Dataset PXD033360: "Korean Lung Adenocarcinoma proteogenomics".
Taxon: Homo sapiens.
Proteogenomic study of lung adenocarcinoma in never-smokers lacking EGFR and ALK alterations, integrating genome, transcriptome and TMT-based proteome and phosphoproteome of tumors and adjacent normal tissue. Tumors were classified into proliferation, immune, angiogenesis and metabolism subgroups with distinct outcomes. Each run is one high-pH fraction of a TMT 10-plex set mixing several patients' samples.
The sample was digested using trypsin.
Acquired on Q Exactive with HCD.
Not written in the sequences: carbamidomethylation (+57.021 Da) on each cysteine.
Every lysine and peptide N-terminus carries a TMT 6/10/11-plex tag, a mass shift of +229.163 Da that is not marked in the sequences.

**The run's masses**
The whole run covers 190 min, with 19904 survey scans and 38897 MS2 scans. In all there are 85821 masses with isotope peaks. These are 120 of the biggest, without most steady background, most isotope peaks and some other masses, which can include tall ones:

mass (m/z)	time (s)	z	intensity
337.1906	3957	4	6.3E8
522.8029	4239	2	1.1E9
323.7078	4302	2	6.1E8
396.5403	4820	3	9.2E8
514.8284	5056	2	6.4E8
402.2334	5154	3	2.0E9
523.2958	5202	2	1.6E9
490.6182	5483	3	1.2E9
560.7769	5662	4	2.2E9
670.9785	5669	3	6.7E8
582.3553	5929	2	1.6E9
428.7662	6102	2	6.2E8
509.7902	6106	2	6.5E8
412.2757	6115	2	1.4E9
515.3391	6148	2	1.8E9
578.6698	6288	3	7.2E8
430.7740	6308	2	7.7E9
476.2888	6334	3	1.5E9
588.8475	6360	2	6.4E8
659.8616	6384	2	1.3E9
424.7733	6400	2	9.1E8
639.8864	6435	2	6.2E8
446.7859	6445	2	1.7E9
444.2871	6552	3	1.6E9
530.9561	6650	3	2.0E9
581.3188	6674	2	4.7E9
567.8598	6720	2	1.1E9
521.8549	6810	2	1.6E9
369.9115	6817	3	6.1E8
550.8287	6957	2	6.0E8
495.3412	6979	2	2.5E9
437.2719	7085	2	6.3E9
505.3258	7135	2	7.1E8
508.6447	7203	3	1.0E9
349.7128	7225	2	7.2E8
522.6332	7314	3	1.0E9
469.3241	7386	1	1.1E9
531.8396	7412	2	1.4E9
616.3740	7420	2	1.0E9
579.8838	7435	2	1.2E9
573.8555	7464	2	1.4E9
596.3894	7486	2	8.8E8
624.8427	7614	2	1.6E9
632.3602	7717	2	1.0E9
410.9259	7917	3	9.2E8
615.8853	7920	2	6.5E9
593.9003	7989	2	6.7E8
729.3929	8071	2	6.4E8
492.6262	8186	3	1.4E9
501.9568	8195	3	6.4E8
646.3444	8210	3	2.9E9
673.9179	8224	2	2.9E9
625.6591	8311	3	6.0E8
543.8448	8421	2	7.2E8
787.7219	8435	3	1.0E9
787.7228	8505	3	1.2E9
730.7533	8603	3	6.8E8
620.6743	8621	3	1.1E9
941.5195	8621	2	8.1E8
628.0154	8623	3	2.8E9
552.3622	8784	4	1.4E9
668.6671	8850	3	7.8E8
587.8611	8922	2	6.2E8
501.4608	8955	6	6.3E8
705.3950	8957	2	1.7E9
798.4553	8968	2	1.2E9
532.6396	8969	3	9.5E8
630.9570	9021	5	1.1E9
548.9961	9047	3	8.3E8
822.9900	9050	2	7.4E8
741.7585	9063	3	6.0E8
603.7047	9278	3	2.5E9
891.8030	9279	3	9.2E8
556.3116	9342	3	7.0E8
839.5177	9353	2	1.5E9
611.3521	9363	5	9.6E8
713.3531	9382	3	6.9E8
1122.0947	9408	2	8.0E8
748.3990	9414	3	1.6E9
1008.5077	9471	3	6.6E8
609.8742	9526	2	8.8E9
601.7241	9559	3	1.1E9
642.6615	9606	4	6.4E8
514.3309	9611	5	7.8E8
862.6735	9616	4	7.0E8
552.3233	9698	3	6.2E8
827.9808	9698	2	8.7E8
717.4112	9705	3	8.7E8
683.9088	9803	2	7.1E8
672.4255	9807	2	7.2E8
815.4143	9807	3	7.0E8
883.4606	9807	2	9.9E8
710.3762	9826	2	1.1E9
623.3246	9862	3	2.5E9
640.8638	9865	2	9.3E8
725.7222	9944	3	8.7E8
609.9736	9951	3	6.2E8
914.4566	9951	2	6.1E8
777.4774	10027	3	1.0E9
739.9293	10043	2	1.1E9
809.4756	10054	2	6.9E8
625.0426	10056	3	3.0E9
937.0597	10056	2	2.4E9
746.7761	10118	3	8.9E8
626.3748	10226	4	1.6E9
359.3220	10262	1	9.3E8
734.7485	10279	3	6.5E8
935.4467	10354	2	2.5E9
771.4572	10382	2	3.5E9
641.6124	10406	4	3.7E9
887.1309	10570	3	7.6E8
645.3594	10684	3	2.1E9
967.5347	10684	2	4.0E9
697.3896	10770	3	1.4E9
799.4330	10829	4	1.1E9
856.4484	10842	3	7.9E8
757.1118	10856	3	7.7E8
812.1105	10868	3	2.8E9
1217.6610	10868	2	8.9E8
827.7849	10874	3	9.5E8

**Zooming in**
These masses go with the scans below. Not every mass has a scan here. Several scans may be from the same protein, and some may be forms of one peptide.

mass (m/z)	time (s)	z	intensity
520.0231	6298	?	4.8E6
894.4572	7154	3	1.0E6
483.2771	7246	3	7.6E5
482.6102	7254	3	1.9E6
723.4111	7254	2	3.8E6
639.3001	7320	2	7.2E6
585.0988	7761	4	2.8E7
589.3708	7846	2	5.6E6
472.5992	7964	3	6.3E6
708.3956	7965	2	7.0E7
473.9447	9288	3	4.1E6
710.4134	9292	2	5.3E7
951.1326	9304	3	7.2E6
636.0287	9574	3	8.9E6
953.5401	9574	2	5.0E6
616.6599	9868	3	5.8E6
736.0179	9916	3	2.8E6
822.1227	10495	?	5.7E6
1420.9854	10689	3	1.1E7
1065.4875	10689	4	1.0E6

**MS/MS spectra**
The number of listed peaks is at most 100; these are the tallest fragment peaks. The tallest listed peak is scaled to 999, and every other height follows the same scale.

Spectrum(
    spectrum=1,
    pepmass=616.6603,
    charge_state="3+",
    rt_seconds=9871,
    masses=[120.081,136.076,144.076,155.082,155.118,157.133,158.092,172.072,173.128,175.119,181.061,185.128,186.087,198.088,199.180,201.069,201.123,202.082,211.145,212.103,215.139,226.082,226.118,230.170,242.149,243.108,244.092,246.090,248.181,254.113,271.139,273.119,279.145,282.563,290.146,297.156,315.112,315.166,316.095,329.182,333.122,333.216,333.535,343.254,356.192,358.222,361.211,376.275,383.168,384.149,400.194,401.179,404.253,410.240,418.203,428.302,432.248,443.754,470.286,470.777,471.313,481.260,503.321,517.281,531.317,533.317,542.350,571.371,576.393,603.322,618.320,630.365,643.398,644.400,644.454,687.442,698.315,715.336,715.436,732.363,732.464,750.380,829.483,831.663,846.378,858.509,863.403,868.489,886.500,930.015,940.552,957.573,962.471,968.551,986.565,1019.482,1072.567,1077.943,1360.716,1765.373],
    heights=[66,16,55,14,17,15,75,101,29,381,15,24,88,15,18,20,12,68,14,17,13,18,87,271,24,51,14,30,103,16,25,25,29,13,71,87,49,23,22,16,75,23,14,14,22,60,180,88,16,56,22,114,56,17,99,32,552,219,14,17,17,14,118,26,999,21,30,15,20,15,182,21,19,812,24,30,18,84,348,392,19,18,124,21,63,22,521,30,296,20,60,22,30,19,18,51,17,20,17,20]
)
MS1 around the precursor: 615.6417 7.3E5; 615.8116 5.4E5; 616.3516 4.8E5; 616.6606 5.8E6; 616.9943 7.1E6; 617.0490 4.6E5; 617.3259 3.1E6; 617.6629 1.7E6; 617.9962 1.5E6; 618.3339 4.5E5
Proposed peptides: {"MAVLANGVMNSLQDR": "99%"}
Peaks accounted for:
| m/z | ion |
|---|---|
| 144.076 | internal NG-CO |
| 157.133 | internal LA-CO |
| 158.092 | y(1)-NH3 |
| 172.072 | internal NG |
| 173.128 | internal SL-CO |
| 175.119 | y(1) |
| 185.128 | internal LA |
| 186.087 | internal AN |
| 201.123 | internal SL |
| 202.082 | internal NS |
| 230.170 | whole tag |
| 242.149 | internal LQ |
| 243.108 | internal ANG |
| 244.092 | internal QD |
| 246.090 | internal MN |
| 271.139 | internal NGV |
| 273.119 | y(2)-NH3 |
| 290.146 | y(2) |
| 297.156 | internal NSL-H2O |
| 315.112 | internal MNS-H2O |
| 315.166 | internal NSL |
| 329.182 | internal SLQ |
| 333.122 | internal MNS |
| 333.216 | a(1) |
| 356.192 | internal LANG |
| 361.211 | b(1) |
| 400.194 | y(3)-H2O |
| 401.179 | y(3)-NH3 |
| 404.253 | a(2) |
| 418.203 | y(3) |
| 432.248 | b(2) |
| 503.321 | a(3) |
| 531.317 | b(3) |
| 618.320 | y(5) |
| 644.400 | b(4) |
| 687.442 | a(5) |
| 715.336 | y(6)-NH3 |
| 715.436 | b(5) |
| 732.363 | y(6) |
| 829.483 | b(6) |
| 846.378 | y(7)-NH3 |
| 858.509 | a(7) |
| 863.403 | y(7) |
| 868.489 | b(7)-H2O |
| 886.500 | b(7) |
| 962.471 | y(8) |
| 968.551 | b(8)-NH3 |

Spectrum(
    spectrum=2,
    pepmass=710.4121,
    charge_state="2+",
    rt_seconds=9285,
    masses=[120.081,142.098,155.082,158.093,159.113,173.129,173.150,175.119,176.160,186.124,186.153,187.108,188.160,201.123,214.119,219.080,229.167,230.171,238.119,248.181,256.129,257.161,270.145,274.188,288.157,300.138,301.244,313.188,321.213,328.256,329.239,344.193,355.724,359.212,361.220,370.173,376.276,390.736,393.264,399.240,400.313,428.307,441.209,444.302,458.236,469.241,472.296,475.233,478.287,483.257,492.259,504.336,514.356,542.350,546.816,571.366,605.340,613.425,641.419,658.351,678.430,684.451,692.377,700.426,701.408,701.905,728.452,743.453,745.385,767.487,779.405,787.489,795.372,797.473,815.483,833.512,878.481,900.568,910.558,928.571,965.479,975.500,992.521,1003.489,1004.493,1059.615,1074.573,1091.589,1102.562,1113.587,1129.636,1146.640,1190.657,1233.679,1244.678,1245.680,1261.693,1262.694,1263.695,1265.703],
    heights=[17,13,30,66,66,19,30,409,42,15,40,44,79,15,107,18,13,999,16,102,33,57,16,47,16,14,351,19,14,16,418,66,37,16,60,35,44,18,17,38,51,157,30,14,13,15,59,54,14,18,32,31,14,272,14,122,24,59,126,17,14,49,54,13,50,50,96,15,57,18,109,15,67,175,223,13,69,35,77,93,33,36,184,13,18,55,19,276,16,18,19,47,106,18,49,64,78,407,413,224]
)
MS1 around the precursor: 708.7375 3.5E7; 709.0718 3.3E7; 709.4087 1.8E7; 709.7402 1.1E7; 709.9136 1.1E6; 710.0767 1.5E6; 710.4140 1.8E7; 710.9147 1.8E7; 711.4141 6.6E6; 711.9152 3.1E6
Proposed peptides: {"VVNVSSIMSVR": "99%"}
Peaks accounted for:
| m/z | ion |
|---|---|
| 158.093 | y(1)-NH3 |
| 159.113 | internal VS-CO |
| 173.129 | internal SI-CO |
| 175.119 | y(1) |
| 186.124 | internal VN-CO |
| 187.108 | internal VS |
| 201.123 | internal SI |
| 214.119 | internal VN |
| 219.080 | internal MS |
| 230.171 | whole tag |
| 257.161 | y(2)-NH3 |
| 270.145 | internal SSI-H2O |
| 274.188 | y(2) |
| 288.157 | internal SSI |
| 301.244 | a(1) |
| 313.188 | internal VNV |
| 329.239 | b(1) |
| 344.193 | y(3)-NH3 |
| 361.220 | y(3) |
| 400.313 | a(2) |
| 428.307 | b(2) |
| 475.233 | y(4)-NH3 |
| 492.259 | y(4) |
| 514.356 | a(3) |
| 542.350 | b(3) |
| 605.340 | y(5) |
| 613.425 | a(4) |
| 641.419 | b(4) |
| 692.377 | y(6) |
| 701.408 | precursor-H2O²⁺ |
| 701.905 | precursor-NH3²⁺ |
| 728.452 | b(5) |
| 779.405 | y(7) |
| 787.489 | a(6) |
| 797.473 | b(6)-H2O |
| 815.483 | b(6) |
| 878.481 | y(8) |
| 900.568 | a(7) |
| 910.558 | b(7)-H2O |
| 928.571 | b(7) |
| 975.500 | y(9)-NH3 |
| 992.521 | y(9) |
| 1059.615 | b(8) |
| 1091.589 | y(10) |
| 1146.640 | b(9) |

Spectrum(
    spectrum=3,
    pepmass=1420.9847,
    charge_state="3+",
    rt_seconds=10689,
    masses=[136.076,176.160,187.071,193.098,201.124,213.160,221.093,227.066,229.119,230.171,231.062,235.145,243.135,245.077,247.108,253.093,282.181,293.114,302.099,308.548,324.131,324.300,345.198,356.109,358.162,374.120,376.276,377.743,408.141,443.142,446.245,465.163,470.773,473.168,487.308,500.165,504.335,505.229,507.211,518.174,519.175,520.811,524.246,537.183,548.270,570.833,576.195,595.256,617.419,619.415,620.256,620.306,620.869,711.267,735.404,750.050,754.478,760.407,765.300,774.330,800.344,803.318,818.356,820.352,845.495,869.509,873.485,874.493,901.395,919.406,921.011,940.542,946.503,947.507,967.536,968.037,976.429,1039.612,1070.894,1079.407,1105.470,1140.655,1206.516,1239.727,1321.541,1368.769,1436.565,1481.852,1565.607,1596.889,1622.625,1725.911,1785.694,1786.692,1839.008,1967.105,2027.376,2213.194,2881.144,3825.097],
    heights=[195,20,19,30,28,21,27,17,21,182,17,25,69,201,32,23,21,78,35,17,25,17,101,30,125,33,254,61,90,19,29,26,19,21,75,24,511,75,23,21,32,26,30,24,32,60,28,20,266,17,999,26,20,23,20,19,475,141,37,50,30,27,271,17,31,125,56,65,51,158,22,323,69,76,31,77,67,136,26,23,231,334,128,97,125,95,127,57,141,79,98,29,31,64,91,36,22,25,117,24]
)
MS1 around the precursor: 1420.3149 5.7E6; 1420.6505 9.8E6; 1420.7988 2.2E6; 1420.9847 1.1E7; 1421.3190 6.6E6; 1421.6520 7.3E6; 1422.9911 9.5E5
Proposed peptides: {"DCDPTTGETDDEGYEDEYVLEDLEVTVADHIQK isolated at M+2": "99%"}
Peaks accounted for:
| m/z | ion |
|---|---|
| 136.076 | immonium Y |
| 187.071 | internal GE |
| 193.098 | internal GY-CO |
| 201.124 | internal VT |
| 213.160 | internal VL |
| 221.093 | internal GY |
| 227.066 | internal DE-H2O |
| 229.119 | internal DL |
| 230.171 | whole tag |
| 231.062 | internal DD |
| 243.135 | internal LE |
| 245.077 | internal DE |
| 253.093 | internal DH |
| 293.114 | internal YE |
| 302.099 | internal DEG |
| 324.131 | internal ADH |
| 345.198 | b(1) |
| 356.109 | internal EDE-H2O |
| 358.162 | internal LED |
| 374.120 | internal EDE |
| 376.276 | y(1) |
| 377.743 | y(4)²⁺ |
| 408.141 | internal YED |
| 465.163 | internal DEGY |
| 470.773 | y(6)²⁺ |
| 487.308 | y(2)-NH3 |
| 504.335 | y(2) |
| 505.229 | b(2) |
| 507.211 | internal DEYV |
| 537.183 | internal YEDE |
| 570.833 | y(8)²⁺ |
| 617.419 | y(3) |
| 620.256 | b(3) |
| 754.478 | y(4) |
| 800.344 | b(5)-H2O |
| 818.356 | b(5) |
| 869.509 | y(5) |
| 901.395 | b(6)-H2O |
| 919.406 | b(6) |
| 940.542 | y(6) |
| 976.429 | b(7) |
| 1039.612 | y(7) |
| 1105.470 | b(8) |
| 1140.655 | y(8) |
| 1206.516 | b(9) |
| 1239.727 | y(9) |
| 1321.541 | b(10) |
| 1368.769 | y(10) |
| 1436.565 | b(11) |
| 1481.852 | y(11) |
| 1565.607 | b(12) |
| 1596.889 | y(12) |
| 1622.625 | b(13) |
| 1725.911 | y(13) |
| 1785.694 | b(14) |
| 1786.692 | b(14) iso1 |
| 1839.008 | y(14) |

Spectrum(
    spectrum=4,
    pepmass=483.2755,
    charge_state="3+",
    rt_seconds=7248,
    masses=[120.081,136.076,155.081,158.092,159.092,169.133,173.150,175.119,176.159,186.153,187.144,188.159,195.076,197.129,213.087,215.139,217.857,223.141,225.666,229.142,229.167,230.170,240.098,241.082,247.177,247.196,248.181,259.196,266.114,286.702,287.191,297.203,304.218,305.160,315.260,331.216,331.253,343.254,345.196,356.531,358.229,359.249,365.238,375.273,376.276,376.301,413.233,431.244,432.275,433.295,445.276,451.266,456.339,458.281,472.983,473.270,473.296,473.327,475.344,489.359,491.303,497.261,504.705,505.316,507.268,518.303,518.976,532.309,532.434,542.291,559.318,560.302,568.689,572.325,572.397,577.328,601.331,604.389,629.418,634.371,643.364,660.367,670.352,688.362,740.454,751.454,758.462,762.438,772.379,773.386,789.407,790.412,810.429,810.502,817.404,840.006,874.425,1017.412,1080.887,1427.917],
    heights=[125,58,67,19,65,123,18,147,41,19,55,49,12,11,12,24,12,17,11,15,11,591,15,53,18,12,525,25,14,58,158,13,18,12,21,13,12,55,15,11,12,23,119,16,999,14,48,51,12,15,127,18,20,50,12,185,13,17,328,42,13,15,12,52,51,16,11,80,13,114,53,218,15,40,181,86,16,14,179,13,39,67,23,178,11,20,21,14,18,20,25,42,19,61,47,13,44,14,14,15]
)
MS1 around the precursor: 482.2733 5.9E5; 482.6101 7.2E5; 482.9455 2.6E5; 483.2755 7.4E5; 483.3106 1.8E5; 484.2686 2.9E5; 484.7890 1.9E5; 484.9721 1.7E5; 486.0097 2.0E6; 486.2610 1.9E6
Proposed peptides: {"GWSQEGPVK isolated at M+2": "90%"}
Peaks accounted for:
| m/z | ion |
|---|---|
| 155.081 | internal GP |
| 159.092 | immonium W |
| 169.133 | internal PV-CO |
| 197.129 | internal PV |
| 230.170 | whole tag |
| 259.196 | a(1) |
| 286.702 | y(3)²⁺ |
| 287.191 | b(1) |
| 359.249 | y(1)-NH3 |
| 376.276 | y(1) |
| 445.276 | a(2) |
| 473.270 | b(2) |
| 475.344 | y(2) |
| 532.309 | a(3) |
| 542.291 | b(3)-H2O |
| 560.302 | b(3) |
| 572.397 | y(3) |
| 629.418 | y(4) |
| 660.367 | a(4) |
| 670.352 | b(4)-H2O |
| 688.362 | b(4) |
| 740.454 | y(5)-H2O |
| 758.462 | y(5) |
| 789.407 | a(5) |
| 790.412 | a(5) iso1 |
| 817.404 | b(5) |
| 874.425 | b(6) |

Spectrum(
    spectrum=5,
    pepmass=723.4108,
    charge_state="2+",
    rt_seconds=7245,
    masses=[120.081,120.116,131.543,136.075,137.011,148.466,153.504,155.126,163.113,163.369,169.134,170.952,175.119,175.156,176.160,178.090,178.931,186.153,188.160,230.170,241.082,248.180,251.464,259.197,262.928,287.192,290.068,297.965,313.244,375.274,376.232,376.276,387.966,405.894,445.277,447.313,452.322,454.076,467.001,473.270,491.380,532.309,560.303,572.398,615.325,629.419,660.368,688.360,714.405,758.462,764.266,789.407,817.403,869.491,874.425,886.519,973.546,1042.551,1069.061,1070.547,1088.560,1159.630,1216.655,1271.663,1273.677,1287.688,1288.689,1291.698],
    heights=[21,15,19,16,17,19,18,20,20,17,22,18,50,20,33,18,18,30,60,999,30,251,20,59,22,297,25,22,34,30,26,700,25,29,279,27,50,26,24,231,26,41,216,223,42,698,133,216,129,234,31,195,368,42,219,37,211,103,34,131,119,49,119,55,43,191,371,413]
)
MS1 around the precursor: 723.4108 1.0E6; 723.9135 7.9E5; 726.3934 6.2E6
Proposed peptides: {"GWSQEGPVK": "99%"}
Peaks accounted for:
| m/z | ion |
|---|---|
| 230.170 | whole tag |
| 259.197 | a(1) |
| 287.192 | b(1) |
| 376.276 | y(1) |
| 445.277 | a(2) |
| 473.270 | b(2) |
| 532.309 | a(3) |
| 560.303 | b(3) |
| 572.398 | y(3) |
| 629.419 | y(4) |
| 660.368 | a(4) |
| 688.360 | b(4) |
| 714.405 | precursor-H2O²⁺ |
| 758.462 | y(5) |
| 789.407 | a(5) |
| 817.403 | b(5) |
| 869.491 | y(6)-NH3 |
| 874.425 | b(6) |
| 886.519 | y(6) |
| 973.546 | y(7) |
| 1042.551 | a(8) |
| 1070.547 | b(8) |
| 1159.630 | y(8) |

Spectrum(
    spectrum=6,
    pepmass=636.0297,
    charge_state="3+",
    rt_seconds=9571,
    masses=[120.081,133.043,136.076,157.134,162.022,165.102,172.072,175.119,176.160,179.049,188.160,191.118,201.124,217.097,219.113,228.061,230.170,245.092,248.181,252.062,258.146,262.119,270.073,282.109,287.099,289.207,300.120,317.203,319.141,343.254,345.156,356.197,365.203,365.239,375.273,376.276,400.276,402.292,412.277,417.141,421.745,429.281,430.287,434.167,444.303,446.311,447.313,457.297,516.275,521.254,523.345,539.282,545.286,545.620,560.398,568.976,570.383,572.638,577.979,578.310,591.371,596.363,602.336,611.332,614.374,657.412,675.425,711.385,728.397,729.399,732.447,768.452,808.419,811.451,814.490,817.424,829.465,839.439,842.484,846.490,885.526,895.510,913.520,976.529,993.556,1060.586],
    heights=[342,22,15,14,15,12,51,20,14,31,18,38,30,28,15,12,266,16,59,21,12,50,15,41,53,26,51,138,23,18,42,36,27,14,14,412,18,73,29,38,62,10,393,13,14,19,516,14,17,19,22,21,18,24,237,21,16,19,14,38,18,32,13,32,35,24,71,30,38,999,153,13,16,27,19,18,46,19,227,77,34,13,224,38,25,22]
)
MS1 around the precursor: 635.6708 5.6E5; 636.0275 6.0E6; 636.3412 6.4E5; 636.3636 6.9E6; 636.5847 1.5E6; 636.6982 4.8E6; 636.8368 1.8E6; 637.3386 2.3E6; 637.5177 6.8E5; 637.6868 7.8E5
Proposed peptides: {"SLPSDLAFNGDLAK": "99%"}
Peaks accounted for:
| m/z | ion |
|---|---|
| 120.081 | immonium F |
| 172.072 | internal NG |
| 191.118 | internal AF-CO |
| 219.113 | internal AF |
| 230.170 | whole tag |
| 262.119 | internal FN |
| 282.109 | internal PSD-H2O |
| 287.099 | internal NGD |
| 289.207 | a(1) |
| 300.120 | internal PSD |
| 317.203 | b(1) |
| 319.141 | internal FNG |
| 376.276 | y(1) |
| 402.292 | a(2) |
| 412.277 | b(2)-H2O |
| 430.287 | b(2) |
| 434.167 | internal FNGD |
| 447.313 | y(2) |
| 560.398 | y(3) |
| 596.363 | b(4)-H2O |
| 614.374 | b(4) |
| 657.412 | y(4)-H2O |
| 675.425 | y(4) |
| 711.385 | b(5)-H2O |
| 729.399 | b(5) |
| 732.447 | y(5) |
| 814.490 | a(6) |
| 829.465 | y(6)-NH3 |
| 842.484 | b(6) |
| 846.490 | y(6) |
| 885.526 | a(7) |
| 895.510 | b(7)-H2O |
| 913.520 | b(7) |
| 976.529 | y(7)-NH3 |
| 993.556 | y(7) |
| 1060.586 | b(8) |

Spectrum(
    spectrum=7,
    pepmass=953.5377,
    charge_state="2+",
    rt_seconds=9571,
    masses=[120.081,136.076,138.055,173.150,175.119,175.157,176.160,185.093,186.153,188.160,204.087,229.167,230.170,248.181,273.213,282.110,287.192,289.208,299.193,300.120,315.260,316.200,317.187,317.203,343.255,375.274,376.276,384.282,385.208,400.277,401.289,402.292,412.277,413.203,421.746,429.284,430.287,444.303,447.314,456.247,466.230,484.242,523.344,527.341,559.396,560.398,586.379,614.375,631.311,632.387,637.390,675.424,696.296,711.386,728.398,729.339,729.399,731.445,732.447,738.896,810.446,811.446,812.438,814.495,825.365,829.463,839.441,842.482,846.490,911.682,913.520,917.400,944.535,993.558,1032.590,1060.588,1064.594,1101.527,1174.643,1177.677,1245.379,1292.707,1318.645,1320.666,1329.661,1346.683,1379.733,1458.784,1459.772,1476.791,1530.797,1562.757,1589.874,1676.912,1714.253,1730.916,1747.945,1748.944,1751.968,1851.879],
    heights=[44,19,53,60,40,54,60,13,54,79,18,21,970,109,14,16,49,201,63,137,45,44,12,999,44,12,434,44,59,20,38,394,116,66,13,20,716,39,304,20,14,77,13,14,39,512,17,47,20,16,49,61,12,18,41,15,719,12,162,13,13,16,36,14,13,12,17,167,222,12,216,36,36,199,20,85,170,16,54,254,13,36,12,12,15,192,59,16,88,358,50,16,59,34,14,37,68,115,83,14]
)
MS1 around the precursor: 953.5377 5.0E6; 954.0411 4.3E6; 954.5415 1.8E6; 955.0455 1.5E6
The same neutral mass as scan 6, at another charge and at about the same time. The peaks in common include scan 6's b(8), y(1), y(2), y(3), y(4), y(5), y(6) and y(7).
Proposed peptides: {"SLPSDLAFNGDLAK": "99%"}
Peaks accounted for:
| m/z | ion |
|---|---|
| 120.081 | immonium F |
| 185.093 | internal PS |
| 230.170 | whole tag |
| 282.110 | internal PSD-H2O |
| 289.208 | a(1) |
| 300.120 | internal PSD |
| 317.203 | b(1) |
| 376.276 | y(1) |
| 402.292 | a(2) |
| 412.277 | b(2)-H2O |
| 413.203 | internal LPSD |
| 430.287 | b(2) |
| 447.314 | y(2) |
| 484.242 | internal PSDLA |
| 527.341 | b(3) |
| 560.398 | y(3) |
| 586.379 | a(4) |
| 614.375 | b(4) |
| 631.311 | internal PSDLAF |
| 675.424 | y(4) |
| 711.386 | b(5)-H2O |
| 729.399 | b(5) |
| 732.447 | y(5) |
| 738.896 | y(12)²⁺ |
| 829.463 | y(6)-NH3 |
| 842.482 | b(6) |
| 846.490 | y(6) |
| 913.520 | b(7) |
| 944.535 | precursor-H2O²⁺ |
| 993.558 | y(7) |
| 1032.590 | a(8) |
| 1060.588 | b(8) |
| 1064.594 | y(8) |
| 1177.677 | y(9) |
| 1292.707 | y(10) |
| 1329.661 | b(11)-NH3 |
| 1346.683 | b(11) |
| 1379.733 | y(11) |
| 1458.784 | y(12)-H2O |
| 1459.772 | b(12) |
| 1476.791 | y(12) |
| 1530.797 | b(13) |
| 1589.874 | y(13) |

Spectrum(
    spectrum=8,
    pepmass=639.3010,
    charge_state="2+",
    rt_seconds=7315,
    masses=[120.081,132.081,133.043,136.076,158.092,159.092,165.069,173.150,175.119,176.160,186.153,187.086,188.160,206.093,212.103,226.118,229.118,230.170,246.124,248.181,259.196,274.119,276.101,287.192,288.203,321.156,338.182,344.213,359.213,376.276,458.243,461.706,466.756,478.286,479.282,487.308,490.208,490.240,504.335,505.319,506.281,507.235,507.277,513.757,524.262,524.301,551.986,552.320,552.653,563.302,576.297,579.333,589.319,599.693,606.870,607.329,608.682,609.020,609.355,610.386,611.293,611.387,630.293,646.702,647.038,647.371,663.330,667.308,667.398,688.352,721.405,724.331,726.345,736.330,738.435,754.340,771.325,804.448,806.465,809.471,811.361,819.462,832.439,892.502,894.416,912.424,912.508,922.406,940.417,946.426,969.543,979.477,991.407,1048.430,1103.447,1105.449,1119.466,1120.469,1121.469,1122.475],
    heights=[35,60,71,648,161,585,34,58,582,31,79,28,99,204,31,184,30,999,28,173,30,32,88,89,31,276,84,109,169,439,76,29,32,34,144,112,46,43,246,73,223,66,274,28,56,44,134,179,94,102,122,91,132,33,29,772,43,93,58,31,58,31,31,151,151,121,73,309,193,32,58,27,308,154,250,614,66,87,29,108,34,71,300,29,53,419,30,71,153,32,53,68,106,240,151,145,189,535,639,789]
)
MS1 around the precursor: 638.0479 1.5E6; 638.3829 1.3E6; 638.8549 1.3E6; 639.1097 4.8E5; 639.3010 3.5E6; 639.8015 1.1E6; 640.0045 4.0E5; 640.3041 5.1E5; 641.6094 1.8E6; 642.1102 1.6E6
Proposed peptides: {"GGYCSWYR": "99%"}
Peaks accounted for:
| m/z | ion |
|---|---|
| 133.043 | immonium C(cam) |
| 136.076 | immonium Y |
| 158.092 | y(1)-NH3 |
| 159.092 | immonium W |
| 175.119 | y(1) |
| 230.170 | whole tag |
| 259.196 | a(1) |
| 287.192 | b(1) |
| 321.156 | y(2)-NH3 |
| 338.182 | y(2) |
| 344.213 | b(2) |
| 479.282 | a(3) |
| 507.235 | y(3)-NH3 |
| 507.277 | b(3) |
| 524.262 | y(3) |
| 611.293 | y(4) |
| 630.293 | precursor-H2O²⁺ |
| 667.308 | b(4) |
| 726.345 | a(5) |
| 736.330 | b(5)-H2O |
| 754.340 | b(5) |
| 771.325 | y(5) |
| 912.424 | a(6) |
| 922.406 | b(6)-H2O |
| 940.417 | b(6) |
| 991.407 | y(7) |
Likely interfering peptide: EFTPQM(ox)QAAYQK, charge 3, m/z 639.34; its peaks: y(1) 376.276, y(2) 504.335, b(2) 506.281, b(3) 607.329, y(3) 667.398, y(4) 738.435, y(5) 809.471, b(5) 832.439, b(6) 979.477

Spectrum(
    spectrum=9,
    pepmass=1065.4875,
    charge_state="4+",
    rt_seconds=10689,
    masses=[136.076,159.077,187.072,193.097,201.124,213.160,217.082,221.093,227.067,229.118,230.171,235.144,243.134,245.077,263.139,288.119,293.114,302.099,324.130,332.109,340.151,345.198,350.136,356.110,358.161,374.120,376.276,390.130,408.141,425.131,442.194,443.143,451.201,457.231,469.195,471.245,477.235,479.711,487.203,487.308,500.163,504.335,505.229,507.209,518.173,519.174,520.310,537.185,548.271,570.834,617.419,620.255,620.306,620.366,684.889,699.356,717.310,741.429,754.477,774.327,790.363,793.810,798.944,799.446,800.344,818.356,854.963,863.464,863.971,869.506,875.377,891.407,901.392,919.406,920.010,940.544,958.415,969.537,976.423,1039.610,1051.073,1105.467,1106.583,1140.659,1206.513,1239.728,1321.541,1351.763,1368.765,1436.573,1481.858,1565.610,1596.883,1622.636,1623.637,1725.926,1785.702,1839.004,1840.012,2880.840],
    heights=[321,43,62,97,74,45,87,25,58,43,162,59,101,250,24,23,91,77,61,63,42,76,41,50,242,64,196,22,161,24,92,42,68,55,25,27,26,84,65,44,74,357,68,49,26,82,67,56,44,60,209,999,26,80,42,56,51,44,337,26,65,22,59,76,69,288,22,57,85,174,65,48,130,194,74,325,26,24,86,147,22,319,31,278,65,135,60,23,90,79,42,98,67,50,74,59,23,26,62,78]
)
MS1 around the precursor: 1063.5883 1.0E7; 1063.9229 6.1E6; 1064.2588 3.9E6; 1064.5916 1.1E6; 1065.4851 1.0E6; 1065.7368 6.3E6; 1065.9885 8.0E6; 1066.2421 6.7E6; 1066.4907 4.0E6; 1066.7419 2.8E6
Proposed peptides: {"DCDPTTGETDDEGYEDEYVLEDLEVTVADHIQK": "99%"}
Peaks accounted for:
| m/z | ion |
|---|---|
| 136.076 | immonium Y |
| 159.077 | internal TG |
| 187.072 | internal GE |
| 193.097 | internal GY-CO |
| 201.124 | internal VT |
| 213.160 | internal VL |
| 217.082 | internal TD |
| 221.093 | internal GY |
| 227.067 | internal DE-H2O |
| 229.118 | internal DL |
| 230.171 | whole tag |
| 235.144 | internal YV-CO |
| 243.134 | internal LE |
| 245.077 | internal DE |
| 263.139 | internal YV |
| 288.119 | internal TGE |
| 293.114 | internal YE |
| 302.099 | internal DEG |
| 324.130 | internal ADH |
| 332.109 | internal TDD |
| 340.151 | internal LED-H2O |
| 345.198 | b(1) |
| 350.136 | internal EGY |
| 356.110 | internal EDE-H2O |
| 358.161 | internal LED |
| 374.120 | internal EDE |
| 376.276 | y(1) |
| 390.130 | internal YED-H2O |
| 408.141 | internal YED |
| 457.231 | internal VLED |
| 471.245 | internal LEDL |
| 477.235 | a(2) |
| 487.203 | internal EDLE |
| 487.308 | y(2)-NH3 |
| 504.335 | y(2) |
| 505.229 | b(2) |
| 507.209 | internal DEYV |
| 520.310 | y(7)²⁺ |
| 537.185 | internal YEDE |
| 570.834 | y(8)²⁺ |
| 617.419 | y(3) |
| 620.255 | b(3) |
| 620.366 | y(9)²⁺ |
| 684.889 | y(10)²⁺ |
| 717.310 | b(4) |
| 741.429 | y(11)²⁺ |
| 754.477 | y(4) |
| 790.363 | a(5) |
| 798.944 | y(12)²⁺ |
| 799.446 | y(12)²⁺ iso1 |
| 800.344 | b(5)-H2O |
| 818.356 | b(5) |
| 863.464 | y(13)²⁺ |
| 863.971 | y(13)²⁺ iso1 |
| 869.506 | y(5) |
| 891.407 | a(6) |
| 901.392 | b(6)-H2O |
| 919.406 | b(6) |
| 920.010 | y(14)²⁺ |
| 940.544 | y(6) |
| 958.415 | b(7)-H2O |
| 969.537 | y(15)²⁺ |
| 976.423 | b(7) |
| 1039.610 | y(7) |
| 1051.073 | y(16)²⁺ |
| 1105.467 | b(8) |
| 1106.583 | y(17)-H2O²⁺ |
| 1140.659 | y(8) |
| 1206.513 | b(9) |
| 1239.728 | y(9) |
| 1321.541 | b(10) |
| 1368.765 | y(10) |
| 1436.573 | b(11) |
| 1481.858 | y(11) |
| 1565.610 | b(12) |
| 1596.883 | y(12) |
| 1622.636 | b(13) |
| 1623.637 | b(13) iso1 |
| 1725.926 | y(13) |
| 1785.702 | b(14) |
| 1839.004 | y(14) |

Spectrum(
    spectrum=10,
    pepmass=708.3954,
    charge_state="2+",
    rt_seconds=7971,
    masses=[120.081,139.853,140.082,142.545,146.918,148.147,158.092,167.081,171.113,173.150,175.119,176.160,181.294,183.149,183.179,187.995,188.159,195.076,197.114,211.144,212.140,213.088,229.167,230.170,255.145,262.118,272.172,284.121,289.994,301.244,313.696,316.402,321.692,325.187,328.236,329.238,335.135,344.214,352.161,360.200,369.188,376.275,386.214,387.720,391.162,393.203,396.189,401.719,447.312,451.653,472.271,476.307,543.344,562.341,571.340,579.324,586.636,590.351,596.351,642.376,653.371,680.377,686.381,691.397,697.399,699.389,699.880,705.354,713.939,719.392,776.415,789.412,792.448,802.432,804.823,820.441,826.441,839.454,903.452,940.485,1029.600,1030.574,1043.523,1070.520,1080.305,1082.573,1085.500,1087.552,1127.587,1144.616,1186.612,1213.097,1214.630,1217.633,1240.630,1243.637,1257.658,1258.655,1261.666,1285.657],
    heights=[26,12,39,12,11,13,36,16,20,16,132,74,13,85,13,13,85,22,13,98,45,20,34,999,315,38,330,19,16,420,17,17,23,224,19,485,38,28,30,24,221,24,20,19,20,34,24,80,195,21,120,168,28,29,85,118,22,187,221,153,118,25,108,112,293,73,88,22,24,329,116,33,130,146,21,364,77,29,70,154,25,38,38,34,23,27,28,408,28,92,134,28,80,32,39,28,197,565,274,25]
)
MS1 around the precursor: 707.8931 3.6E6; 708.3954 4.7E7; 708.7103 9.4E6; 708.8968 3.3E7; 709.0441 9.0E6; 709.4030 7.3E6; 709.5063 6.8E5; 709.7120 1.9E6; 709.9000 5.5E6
Proposed peptides: {"VFNETPINPR": "99%"}
Peaks accounted for:
| m/z | ion |
|---|---|
| 120.081 | immonium F |
| 158.092 | y(1)-NH3 |
| 175.119 | y(1) |
| 183.149 | internal PI-CO |
| 211.144 | internal PI |
| 230.170 | whole tag |
| 255.145 | y(2)-NH3 |
| 262.118 | internal FN |
| 272.172 | y(2) |
| 301.244 | a(1) |
| 325.187 | internal PIN |
| 329.238 | b(1) |
| 369.188 | y(3)-NH3 |
| 386.214 | y(3) |
| 391.162 | internal FNE |
| 476.307 | b(2) |
| 579.324 | y(5)-NH3 |
| 590.351 | b(3) |
| 596.351 | y(5) |
| 680.377 | y(6)-NH3 |
| 691.397 | a(4) |
| 697.399 | y(6) |
| 699.389 | precursor-H2O²⁺ |
| 699.880 | precursor-NH3²⁺ |
| 719.392 | b(4) |
| 792.448 | a(5) |
| 802.432 | b(5)-H2O |
| 820.441 | b(5) |
| 826.441 | y(7) |
| 940.485 | y(8) |
| 1030.574 | b(7) |
| 1070.520 | y(9)-NH3 |
| 1087.552 | y(9) |
| 1127.587 | b(8)-NH3 |
| 1144.616 | b(8) |

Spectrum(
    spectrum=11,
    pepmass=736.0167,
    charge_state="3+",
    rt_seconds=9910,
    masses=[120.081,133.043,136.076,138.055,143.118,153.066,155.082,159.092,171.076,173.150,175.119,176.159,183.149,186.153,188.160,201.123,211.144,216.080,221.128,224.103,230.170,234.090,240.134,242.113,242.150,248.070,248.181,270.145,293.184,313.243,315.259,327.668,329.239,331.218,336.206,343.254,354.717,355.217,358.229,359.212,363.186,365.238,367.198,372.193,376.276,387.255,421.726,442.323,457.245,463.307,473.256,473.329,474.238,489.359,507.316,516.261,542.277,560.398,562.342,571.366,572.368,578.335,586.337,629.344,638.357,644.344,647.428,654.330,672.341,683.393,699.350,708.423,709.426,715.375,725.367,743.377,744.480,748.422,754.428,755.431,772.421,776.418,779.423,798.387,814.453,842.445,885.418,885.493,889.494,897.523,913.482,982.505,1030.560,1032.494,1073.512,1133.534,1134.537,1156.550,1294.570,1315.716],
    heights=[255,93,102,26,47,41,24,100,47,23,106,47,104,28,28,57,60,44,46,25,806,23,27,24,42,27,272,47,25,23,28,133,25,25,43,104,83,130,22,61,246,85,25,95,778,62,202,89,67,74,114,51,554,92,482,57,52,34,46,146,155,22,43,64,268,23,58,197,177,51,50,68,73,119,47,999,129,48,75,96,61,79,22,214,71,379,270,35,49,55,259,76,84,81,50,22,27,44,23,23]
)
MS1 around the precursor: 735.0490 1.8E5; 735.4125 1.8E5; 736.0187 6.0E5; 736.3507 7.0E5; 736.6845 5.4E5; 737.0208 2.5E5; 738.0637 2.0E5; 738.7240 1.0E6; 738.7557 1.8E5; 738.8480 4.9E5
Proposed peptides: {"EDPTAVACTFSCMMK": "99%"}
Peaks accounted for:
| m/z | ion |
|---|---|
| 120.081 | immonium F |
| 133.043 | immonium C(cam) |
| 230.170 | whole tag |
| 242.150 | internal AVA |
| 248.070 | internal SC |
| 270.145 | internal PTA |
| 331.218 | a(1) |
| 359.212 | b(1) |
| 376.276 | y(1) |
| 474.238 | b(2) |
| 507.316 | y(2) |
| 638.357 | y(3) |
| 644.344 | a(4) |
| 654.330 | b(4)-H2O |
| 672.341 | b(4) |
| 725.367 | b(5)-H2O |
| 743.377 | b(5) |
| 798.387 | y(4) |
| 814.453 | a(6) |
| 842.445 | b(6) |
| 885.418 | y(5) |
| 885.493 | a(7) |
| 913.482 | b(7) |
| 1032.494 | y(6) |
| 1073.512 | b(8) |
| 1133.534 | y(7) |
| 1134.537 | y(7) iso1 |
| 1156.550 | b(9)-H2O |

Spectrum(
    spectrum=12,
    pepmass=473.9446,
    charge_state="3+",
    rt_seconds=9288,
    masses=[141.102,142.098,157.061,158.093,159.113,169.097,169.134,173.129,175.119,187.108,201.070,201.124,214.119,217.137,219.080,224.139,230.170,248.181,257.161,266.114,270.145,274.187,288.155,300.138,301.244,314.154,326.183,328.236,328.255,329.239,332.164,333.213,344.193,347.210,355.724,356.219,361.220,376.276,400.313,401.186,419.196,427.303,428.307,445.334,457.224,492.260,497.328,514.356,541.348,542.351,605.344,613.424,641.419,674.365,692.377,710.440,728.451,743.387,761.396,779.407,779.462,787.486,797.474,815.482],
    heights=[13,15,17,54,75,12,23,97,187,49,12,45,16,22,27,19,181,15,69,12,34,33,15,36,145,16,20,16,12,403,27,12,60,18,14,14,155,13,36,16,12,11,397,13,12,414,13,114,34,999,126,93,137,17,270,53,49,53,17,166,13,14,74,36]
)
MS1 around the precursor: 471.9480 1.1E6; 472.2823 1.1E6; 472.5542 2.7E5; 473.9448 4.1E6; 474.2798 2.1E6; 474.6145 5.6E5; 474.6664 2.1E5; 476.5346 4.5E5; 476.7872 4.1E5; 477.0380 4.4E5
The same neutral mass as scan 2, in a different charge state and at about the same time. Recurring here: that scan's b(6), y(1), y(2), y(3), y(4), y(5), y(6) and y(7).
Proposed peptides: {"VVNVSSIMSVR": "99%"}
Peaks accounted for:
| m/z | ion |
|---|---|
| 158.093 | y(1)-NH3 |
| 159.113 | internal VS-CO |
| 169.097 | internal VS-H2O |
| 173.129 | internal SI-CO |
| 175.119 | y(1) |
| 187.108 | internal VS |
| 201.070 | internal MS-H2O |
| 201.124 | internal SI |
| 214.119 | internal VN |
| 219.080 | internal MS |
| 230.170 | whole tag |
| 257.161 | y(2)-NH3 |
| 270.145 | internal SSI-H2O |
| 274.187 | y(2) |
| 288.155 | internal SSI |
| 301.244 | a(1) |
| 314.154 | internal SIM-H2O |
| 329.239 | b(1) |
| 332.164 | internal SIM |
| 344.193 | y(3)-NH3 |
| 361.220 | y(3) |
| 400.313 | a(2) |
| 419.196 | internal SSIM |
| 428.307 | b(2) |
| 492.260 | y(4) |
| 514.356 | a(3) |
| 542.351 | b(3) |
| 605.344 | y(5) |
| 613.424 | a(4) |
| 641.419 | b(4) |
| 674.365 | y(6)-H2O |
| 692.377 | y(6) |
| 710.440 | b(5)-H2O |
| 728.451 | b(5) |
| 761.396 | y(7)-H2O |
| 779.407 | y(7) |
| 787.486 | a(6) |
| 797.474 | b(6)-H2O |
| 815.482 | b(6) |

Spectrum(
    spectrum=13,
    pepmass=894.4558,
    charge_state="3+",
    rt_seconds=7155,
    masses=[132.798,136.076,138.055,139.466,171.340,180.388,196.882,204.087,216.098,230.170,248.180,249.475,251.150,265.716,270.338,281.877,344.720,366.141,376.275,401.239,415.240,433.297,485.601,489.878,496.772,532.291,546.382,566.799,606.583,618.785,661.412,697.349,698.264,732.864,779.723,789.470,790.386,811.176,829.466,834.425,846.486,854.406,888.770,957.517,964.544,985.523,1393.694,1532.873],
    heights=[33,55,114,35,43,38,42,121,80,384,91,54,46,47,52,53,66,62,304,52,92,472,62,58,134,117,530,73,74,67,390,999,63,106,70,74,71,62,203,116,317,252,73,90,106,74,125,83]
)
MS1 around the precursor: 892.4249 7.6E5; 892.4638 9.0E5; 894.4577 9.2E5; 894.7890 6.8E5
Proposed peptides: {"RDSLGAYASQDANEQGQDLGK": "99%"}
Peaks accounted for:
| m/z | ion |
|---|---|
| 136.076 | immonium Y |
| 216.098 | internal SQ |
| 230.170 | whole tag |
| 251.150 | b(2)²⁺ |
| 376.275 | y(1) |
| 415.240 | b(6)²⁺ |
| 433.297 | y(2) |
| 496.772 | b(7)²⁺ |
| 532.291 | b(8)²⁺ |
| 546.382 | y(3) |
| 566.799 | b(9)-H2O²⁺ |
| 661.412 | y(4) |
| 697.349 | b(11)²⁺ |
| 732.864 | b(12)²⁺ |
| 789.470 | y(5) |
| 829.466 | b(6) |
| 846.486 | y(6) |
| 854.406 | b(14)²⁺ |
| 888.770 | precursor-NH3³⁺ |
| 957.517 | y(7)-NH3 |
| 1393.694 | b(11) |

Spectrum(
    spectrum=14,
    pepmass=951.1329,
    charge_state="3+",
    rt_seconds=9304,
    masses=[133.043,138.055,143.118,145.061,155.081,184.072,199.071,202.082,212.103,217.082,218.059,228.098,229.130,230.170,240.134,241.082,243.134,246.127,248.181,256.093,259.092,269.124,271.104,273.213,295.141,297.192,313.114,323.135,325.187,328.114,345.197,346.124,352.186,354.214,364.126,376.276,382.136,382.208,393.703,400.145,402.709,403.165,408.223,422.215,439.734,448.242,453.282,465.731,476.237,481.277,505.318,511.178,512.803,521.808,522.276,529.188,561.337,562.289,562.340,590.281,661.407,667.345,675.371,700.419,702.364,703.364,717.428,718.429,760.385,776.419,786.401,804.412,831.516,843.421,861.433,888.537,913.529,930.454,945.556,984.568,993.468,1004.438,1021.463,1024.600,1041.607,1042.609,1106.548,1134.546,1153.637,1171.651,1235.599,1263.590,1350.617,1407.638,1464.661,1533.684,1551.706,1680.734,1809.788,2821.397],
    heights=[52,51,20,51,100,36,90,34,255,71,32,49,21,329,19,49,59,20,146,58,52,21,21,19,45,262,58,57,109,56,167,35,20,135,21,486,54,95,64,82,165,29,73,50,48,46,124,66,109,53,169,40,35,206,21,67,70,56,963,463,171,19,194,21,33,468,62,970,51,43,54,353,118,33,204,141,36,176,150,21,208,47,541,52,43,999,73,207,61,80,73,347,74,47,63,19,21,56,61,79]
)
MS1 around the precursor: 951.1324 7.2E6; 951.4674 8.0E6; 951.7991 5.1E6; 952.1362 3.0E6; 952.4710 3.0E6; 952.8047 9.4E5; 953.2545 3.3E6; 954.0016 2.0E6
Proposed peptides: {"DMNLTGCLESGGSEEPGGIGVGEK": "99%"}
Peaks accounted for:
| m/z | ion |
|---|---|
| 133.043 | immonium C(cam) |
| 145.061 | internal SG |
| 155.081 | internal PG |
| 184.072 | internal SGG-H2O |
| 199.071 | internal ES-H2O |
| 202.082 | internal SGG |
| 212.103 | internal PGG |
| 217.082 | internal ES |
| 218.059 | internal GC |
| 230.170 | whole tag |
| 241.082 | internal EE-H2O |
| 243.134 | internal LE |
| 259.092 | internal EE |
| 325.187 | internal PGGI |
| 328.114 | internal SEE-H2O |
| 345.197 | b(1) |
| 346.124 | internal SEE |
| 376.276 | y(1) |
| 382.208 | internal PGGIG |
| 403.165 | internal CLE |
| 448.242 | a(2) |
| 476.237 | b(2) |
| 481.277 | internal PGGIGV |
| 505.318 | y(2) |
| 512.803 | y(9)-H2O²⁺ |
| 521.808 | y(9)²⁺ |
| 562.289 | a(3) |
| 562.340 | y(3) |
| 590.281 | b(3) |
| 661.407 | y(4) |
| 675.371 | a(4) |
| 700.419 | y(5)-H2O |
| 703.364 | b(4) |
| 718.429 | y(5) |
| 776.419 | a(5) |
| 786.401 | b(5)-H2O |
| 804.412 | b(5) |
| 831.516 | y(6) |
| 843.421 | b(6)-H2O |
| 861.433 | b(6) |
| 888.537 | y(7) |
| 945.556 | y(8) |
| 993.468 | a(7) |
| 1004.438 | b(7)-NH3 |
| 1021.463 | b(7) |
| 1024.600 | y(9)-H2O |
| 1042.609 | y(9) |
| 1106.548 | a(8) |
| 1134.546 | b(8) |
| 1153.637 | y(10)-H2O |
| 1171.651 | y(10) |
| 1235.599 | a(9) |
| 1263.590 | b(9) |
| 1350.617 | b(10) |
| 1407.638 | b(11) |
| 1464.661 | b(12) |
| 1533.684 | b(13)-H2O |
| 1551.706 | b(13) |
| 1680.734 | b(14) |
| 1809.788 | b(15) |

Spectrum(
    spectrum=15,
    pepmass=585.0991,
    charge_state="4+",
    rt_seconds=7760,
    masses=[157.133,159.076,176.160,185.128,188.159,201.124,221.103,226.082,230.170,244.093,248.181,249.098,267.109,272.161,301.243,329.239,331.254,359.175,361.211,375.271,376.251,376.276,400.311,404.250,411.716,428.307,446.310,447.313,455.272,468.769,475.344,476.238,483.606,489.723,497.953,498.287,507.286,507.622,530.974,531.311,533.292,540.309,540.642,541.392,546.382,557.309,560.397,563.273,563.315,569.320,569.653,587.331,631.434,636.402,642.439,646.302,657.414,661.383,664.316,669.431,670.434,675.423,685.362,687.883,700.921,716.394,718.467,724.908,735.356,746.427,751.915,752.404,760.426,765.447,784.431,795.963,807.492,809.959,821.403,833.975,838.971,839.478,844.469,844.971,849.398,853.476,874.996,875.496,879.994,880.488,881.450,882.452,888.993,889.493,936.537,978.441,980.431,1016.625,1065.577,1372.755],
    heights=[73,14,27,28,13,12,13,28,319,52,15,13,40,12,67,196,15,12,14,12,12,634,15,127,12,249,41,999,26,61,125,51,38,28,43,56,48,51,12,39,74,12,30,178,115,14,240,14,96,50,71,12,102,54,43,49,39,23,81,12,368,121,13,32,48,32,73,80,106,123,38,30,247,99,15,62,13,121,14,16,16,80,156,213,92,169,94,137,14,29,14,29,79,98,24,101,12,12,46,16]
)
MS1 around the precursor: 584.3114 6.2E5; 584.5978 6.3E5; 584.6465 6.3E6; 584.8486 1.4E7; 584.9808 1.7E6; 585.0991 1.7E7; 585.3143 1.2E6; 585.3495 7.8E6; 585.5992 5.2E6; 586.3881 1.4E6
Proposed peptides: {"VVLEHEEVRAGAVSALAK isolated at M+1": "99%"}
Peaks accounted for:
| m/z | ion |
|---|---|
| 157.133 | internal AL-CO |
| 159.076 | internal SA |
| 185.128 | internal AL |
| 230.170 | whole tag |
| 249.098 | internal EH-H2O |
| 267.109 | internal EH |
| 272.161 | internal SAL |
| 301.243 | a(1) |
| 329.239 | b(1) |
| 376.276 | y(1) |
| 400.311 | a(2) |
| 404.250 | b(5)²⁺ |
| 428.307 | b(2) |
| 447.313 | y(2) |
| 468.769 | b(6)²⁺ |
| 483.606 | b(11)³⁺ |
| 507.286 | b(12)³⁺ |
| 507.622 | b(12)³⁺ iso1 |
| 533.292 | b(7)²⁺ |
| 540.309 | b(13)³⁺ |
| 540.642 | b(13)³⁺ iso1 |
| 541.392 | b(3) |
| 560.397 | y(3) |
| 569.320 | b(14)³⁺ |
| 569.653 | b(14)³⁺ iso1 |
| 631.434 | y(4) |
| 636.402 | y(11)²⁺ |
| 642.439 | a(4) |
| 670.434 | b(4) |
| 687.883 | b(10)-NH3²⁺ |
| 700.921 | y(12)²⁺ |
| 716.394 | b(11)-NH3²⁺ |
| 718.467 | y(5) |
| 724.908 | b(11)²⁺ |
| 751.915 | b(12)-NH3²⁺ |
| 760.426 | b(12)²⁺ |
| 765.447 | y(13)²⁺ |
| 807.492 | b(5) |
| 809.959 | b(13)²⁺ |
| 833.975 | y(14)²⁺ |
| 844.469 | b(14)-H2O²⁺ |
| 844.971 | b(14)-H2O²⁺ iso1 |
| 853.476 | b(14)²⁺ |
| 879.994 | b(15)-H2O²⁺ |
| 880.488 | b(15)-NH3²⁺ |
| 888.993 | b(15)²⁺ |
| 889.493 | y(15)-H2O²⁺ |
| 936.537 | b(6) |
| 1016.625 | y(9) |
| 1065.577 | b(7) |

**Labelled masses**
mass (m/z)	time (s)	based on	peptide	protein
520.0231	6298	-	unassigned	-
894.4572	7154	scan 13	RDSLGAYASQDANEQGQDLGK	TNKS1BP1
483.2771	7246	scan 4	GWSQEGPVK isolated at M+2	TNKS1BP1
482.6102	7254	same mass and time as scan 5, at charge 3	GWSQEGPVK	TNKS1BP1
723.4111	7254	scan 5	GWSQEGPVK	TNKS1BP1
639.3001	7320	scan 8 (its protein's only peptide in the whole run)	GGYCSWYR	TIMP3 (rests on one peptide)
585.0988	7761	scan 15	VVLEHEEVRAGAVSALAK isolated at M+1	COPG1
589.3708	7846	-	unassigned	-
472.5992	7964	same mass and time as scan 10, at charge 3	VFNETPINPR	COPG1
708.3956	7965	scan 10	VFNETPINPR	COPG1
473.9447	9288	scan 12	VVNVSSIMSVR	CBR1
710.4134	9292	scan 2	VVNVSSIMSVR	CBR1
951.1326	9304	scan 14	DMNLTGCLESGGSEEPGGIGVGEK	TNKS1BP1
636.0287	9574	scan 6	SLPSDLAFNGDLAK	TNKS1BP1
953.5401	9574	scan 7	SLPSDLAFNGDLAK	TNKS1BP1
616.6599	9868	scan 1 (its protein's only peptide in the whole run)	MAVLANGVMNSLQDR	ARFGAP2 (rests on one peptide)
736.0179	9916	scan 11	EDPTAVACTFSCMMK	COPG1
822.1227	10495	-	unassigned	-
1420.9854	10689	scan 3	DCDPTTGETDDEGYEDEYVLEDLEVTVADHIQK isolated at M+2	COPG1
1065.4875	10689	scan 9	DCDPTTGETDDEGYEDEYVLEDLEVTVADHIQK	COPG1

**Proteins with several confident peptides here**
- Scans 3, 9, 10, 11 and 15: 4 peptides of Coatomer subunit gamma-1 (COPG1, Q9Y678). These scans cover residues 33-42, 480-497, 715-729 and 734-766 of its 874 residues.
- Scans 4, 5, 6, 7, 13 and 14: 4 peptides of 182 kDa tankyrase-1-binding protein (TNKS1BP1, Q9C0C2). These scans cover residues 219-227, 244-257, 891-911 and 1202-1225 of its 1729 residues.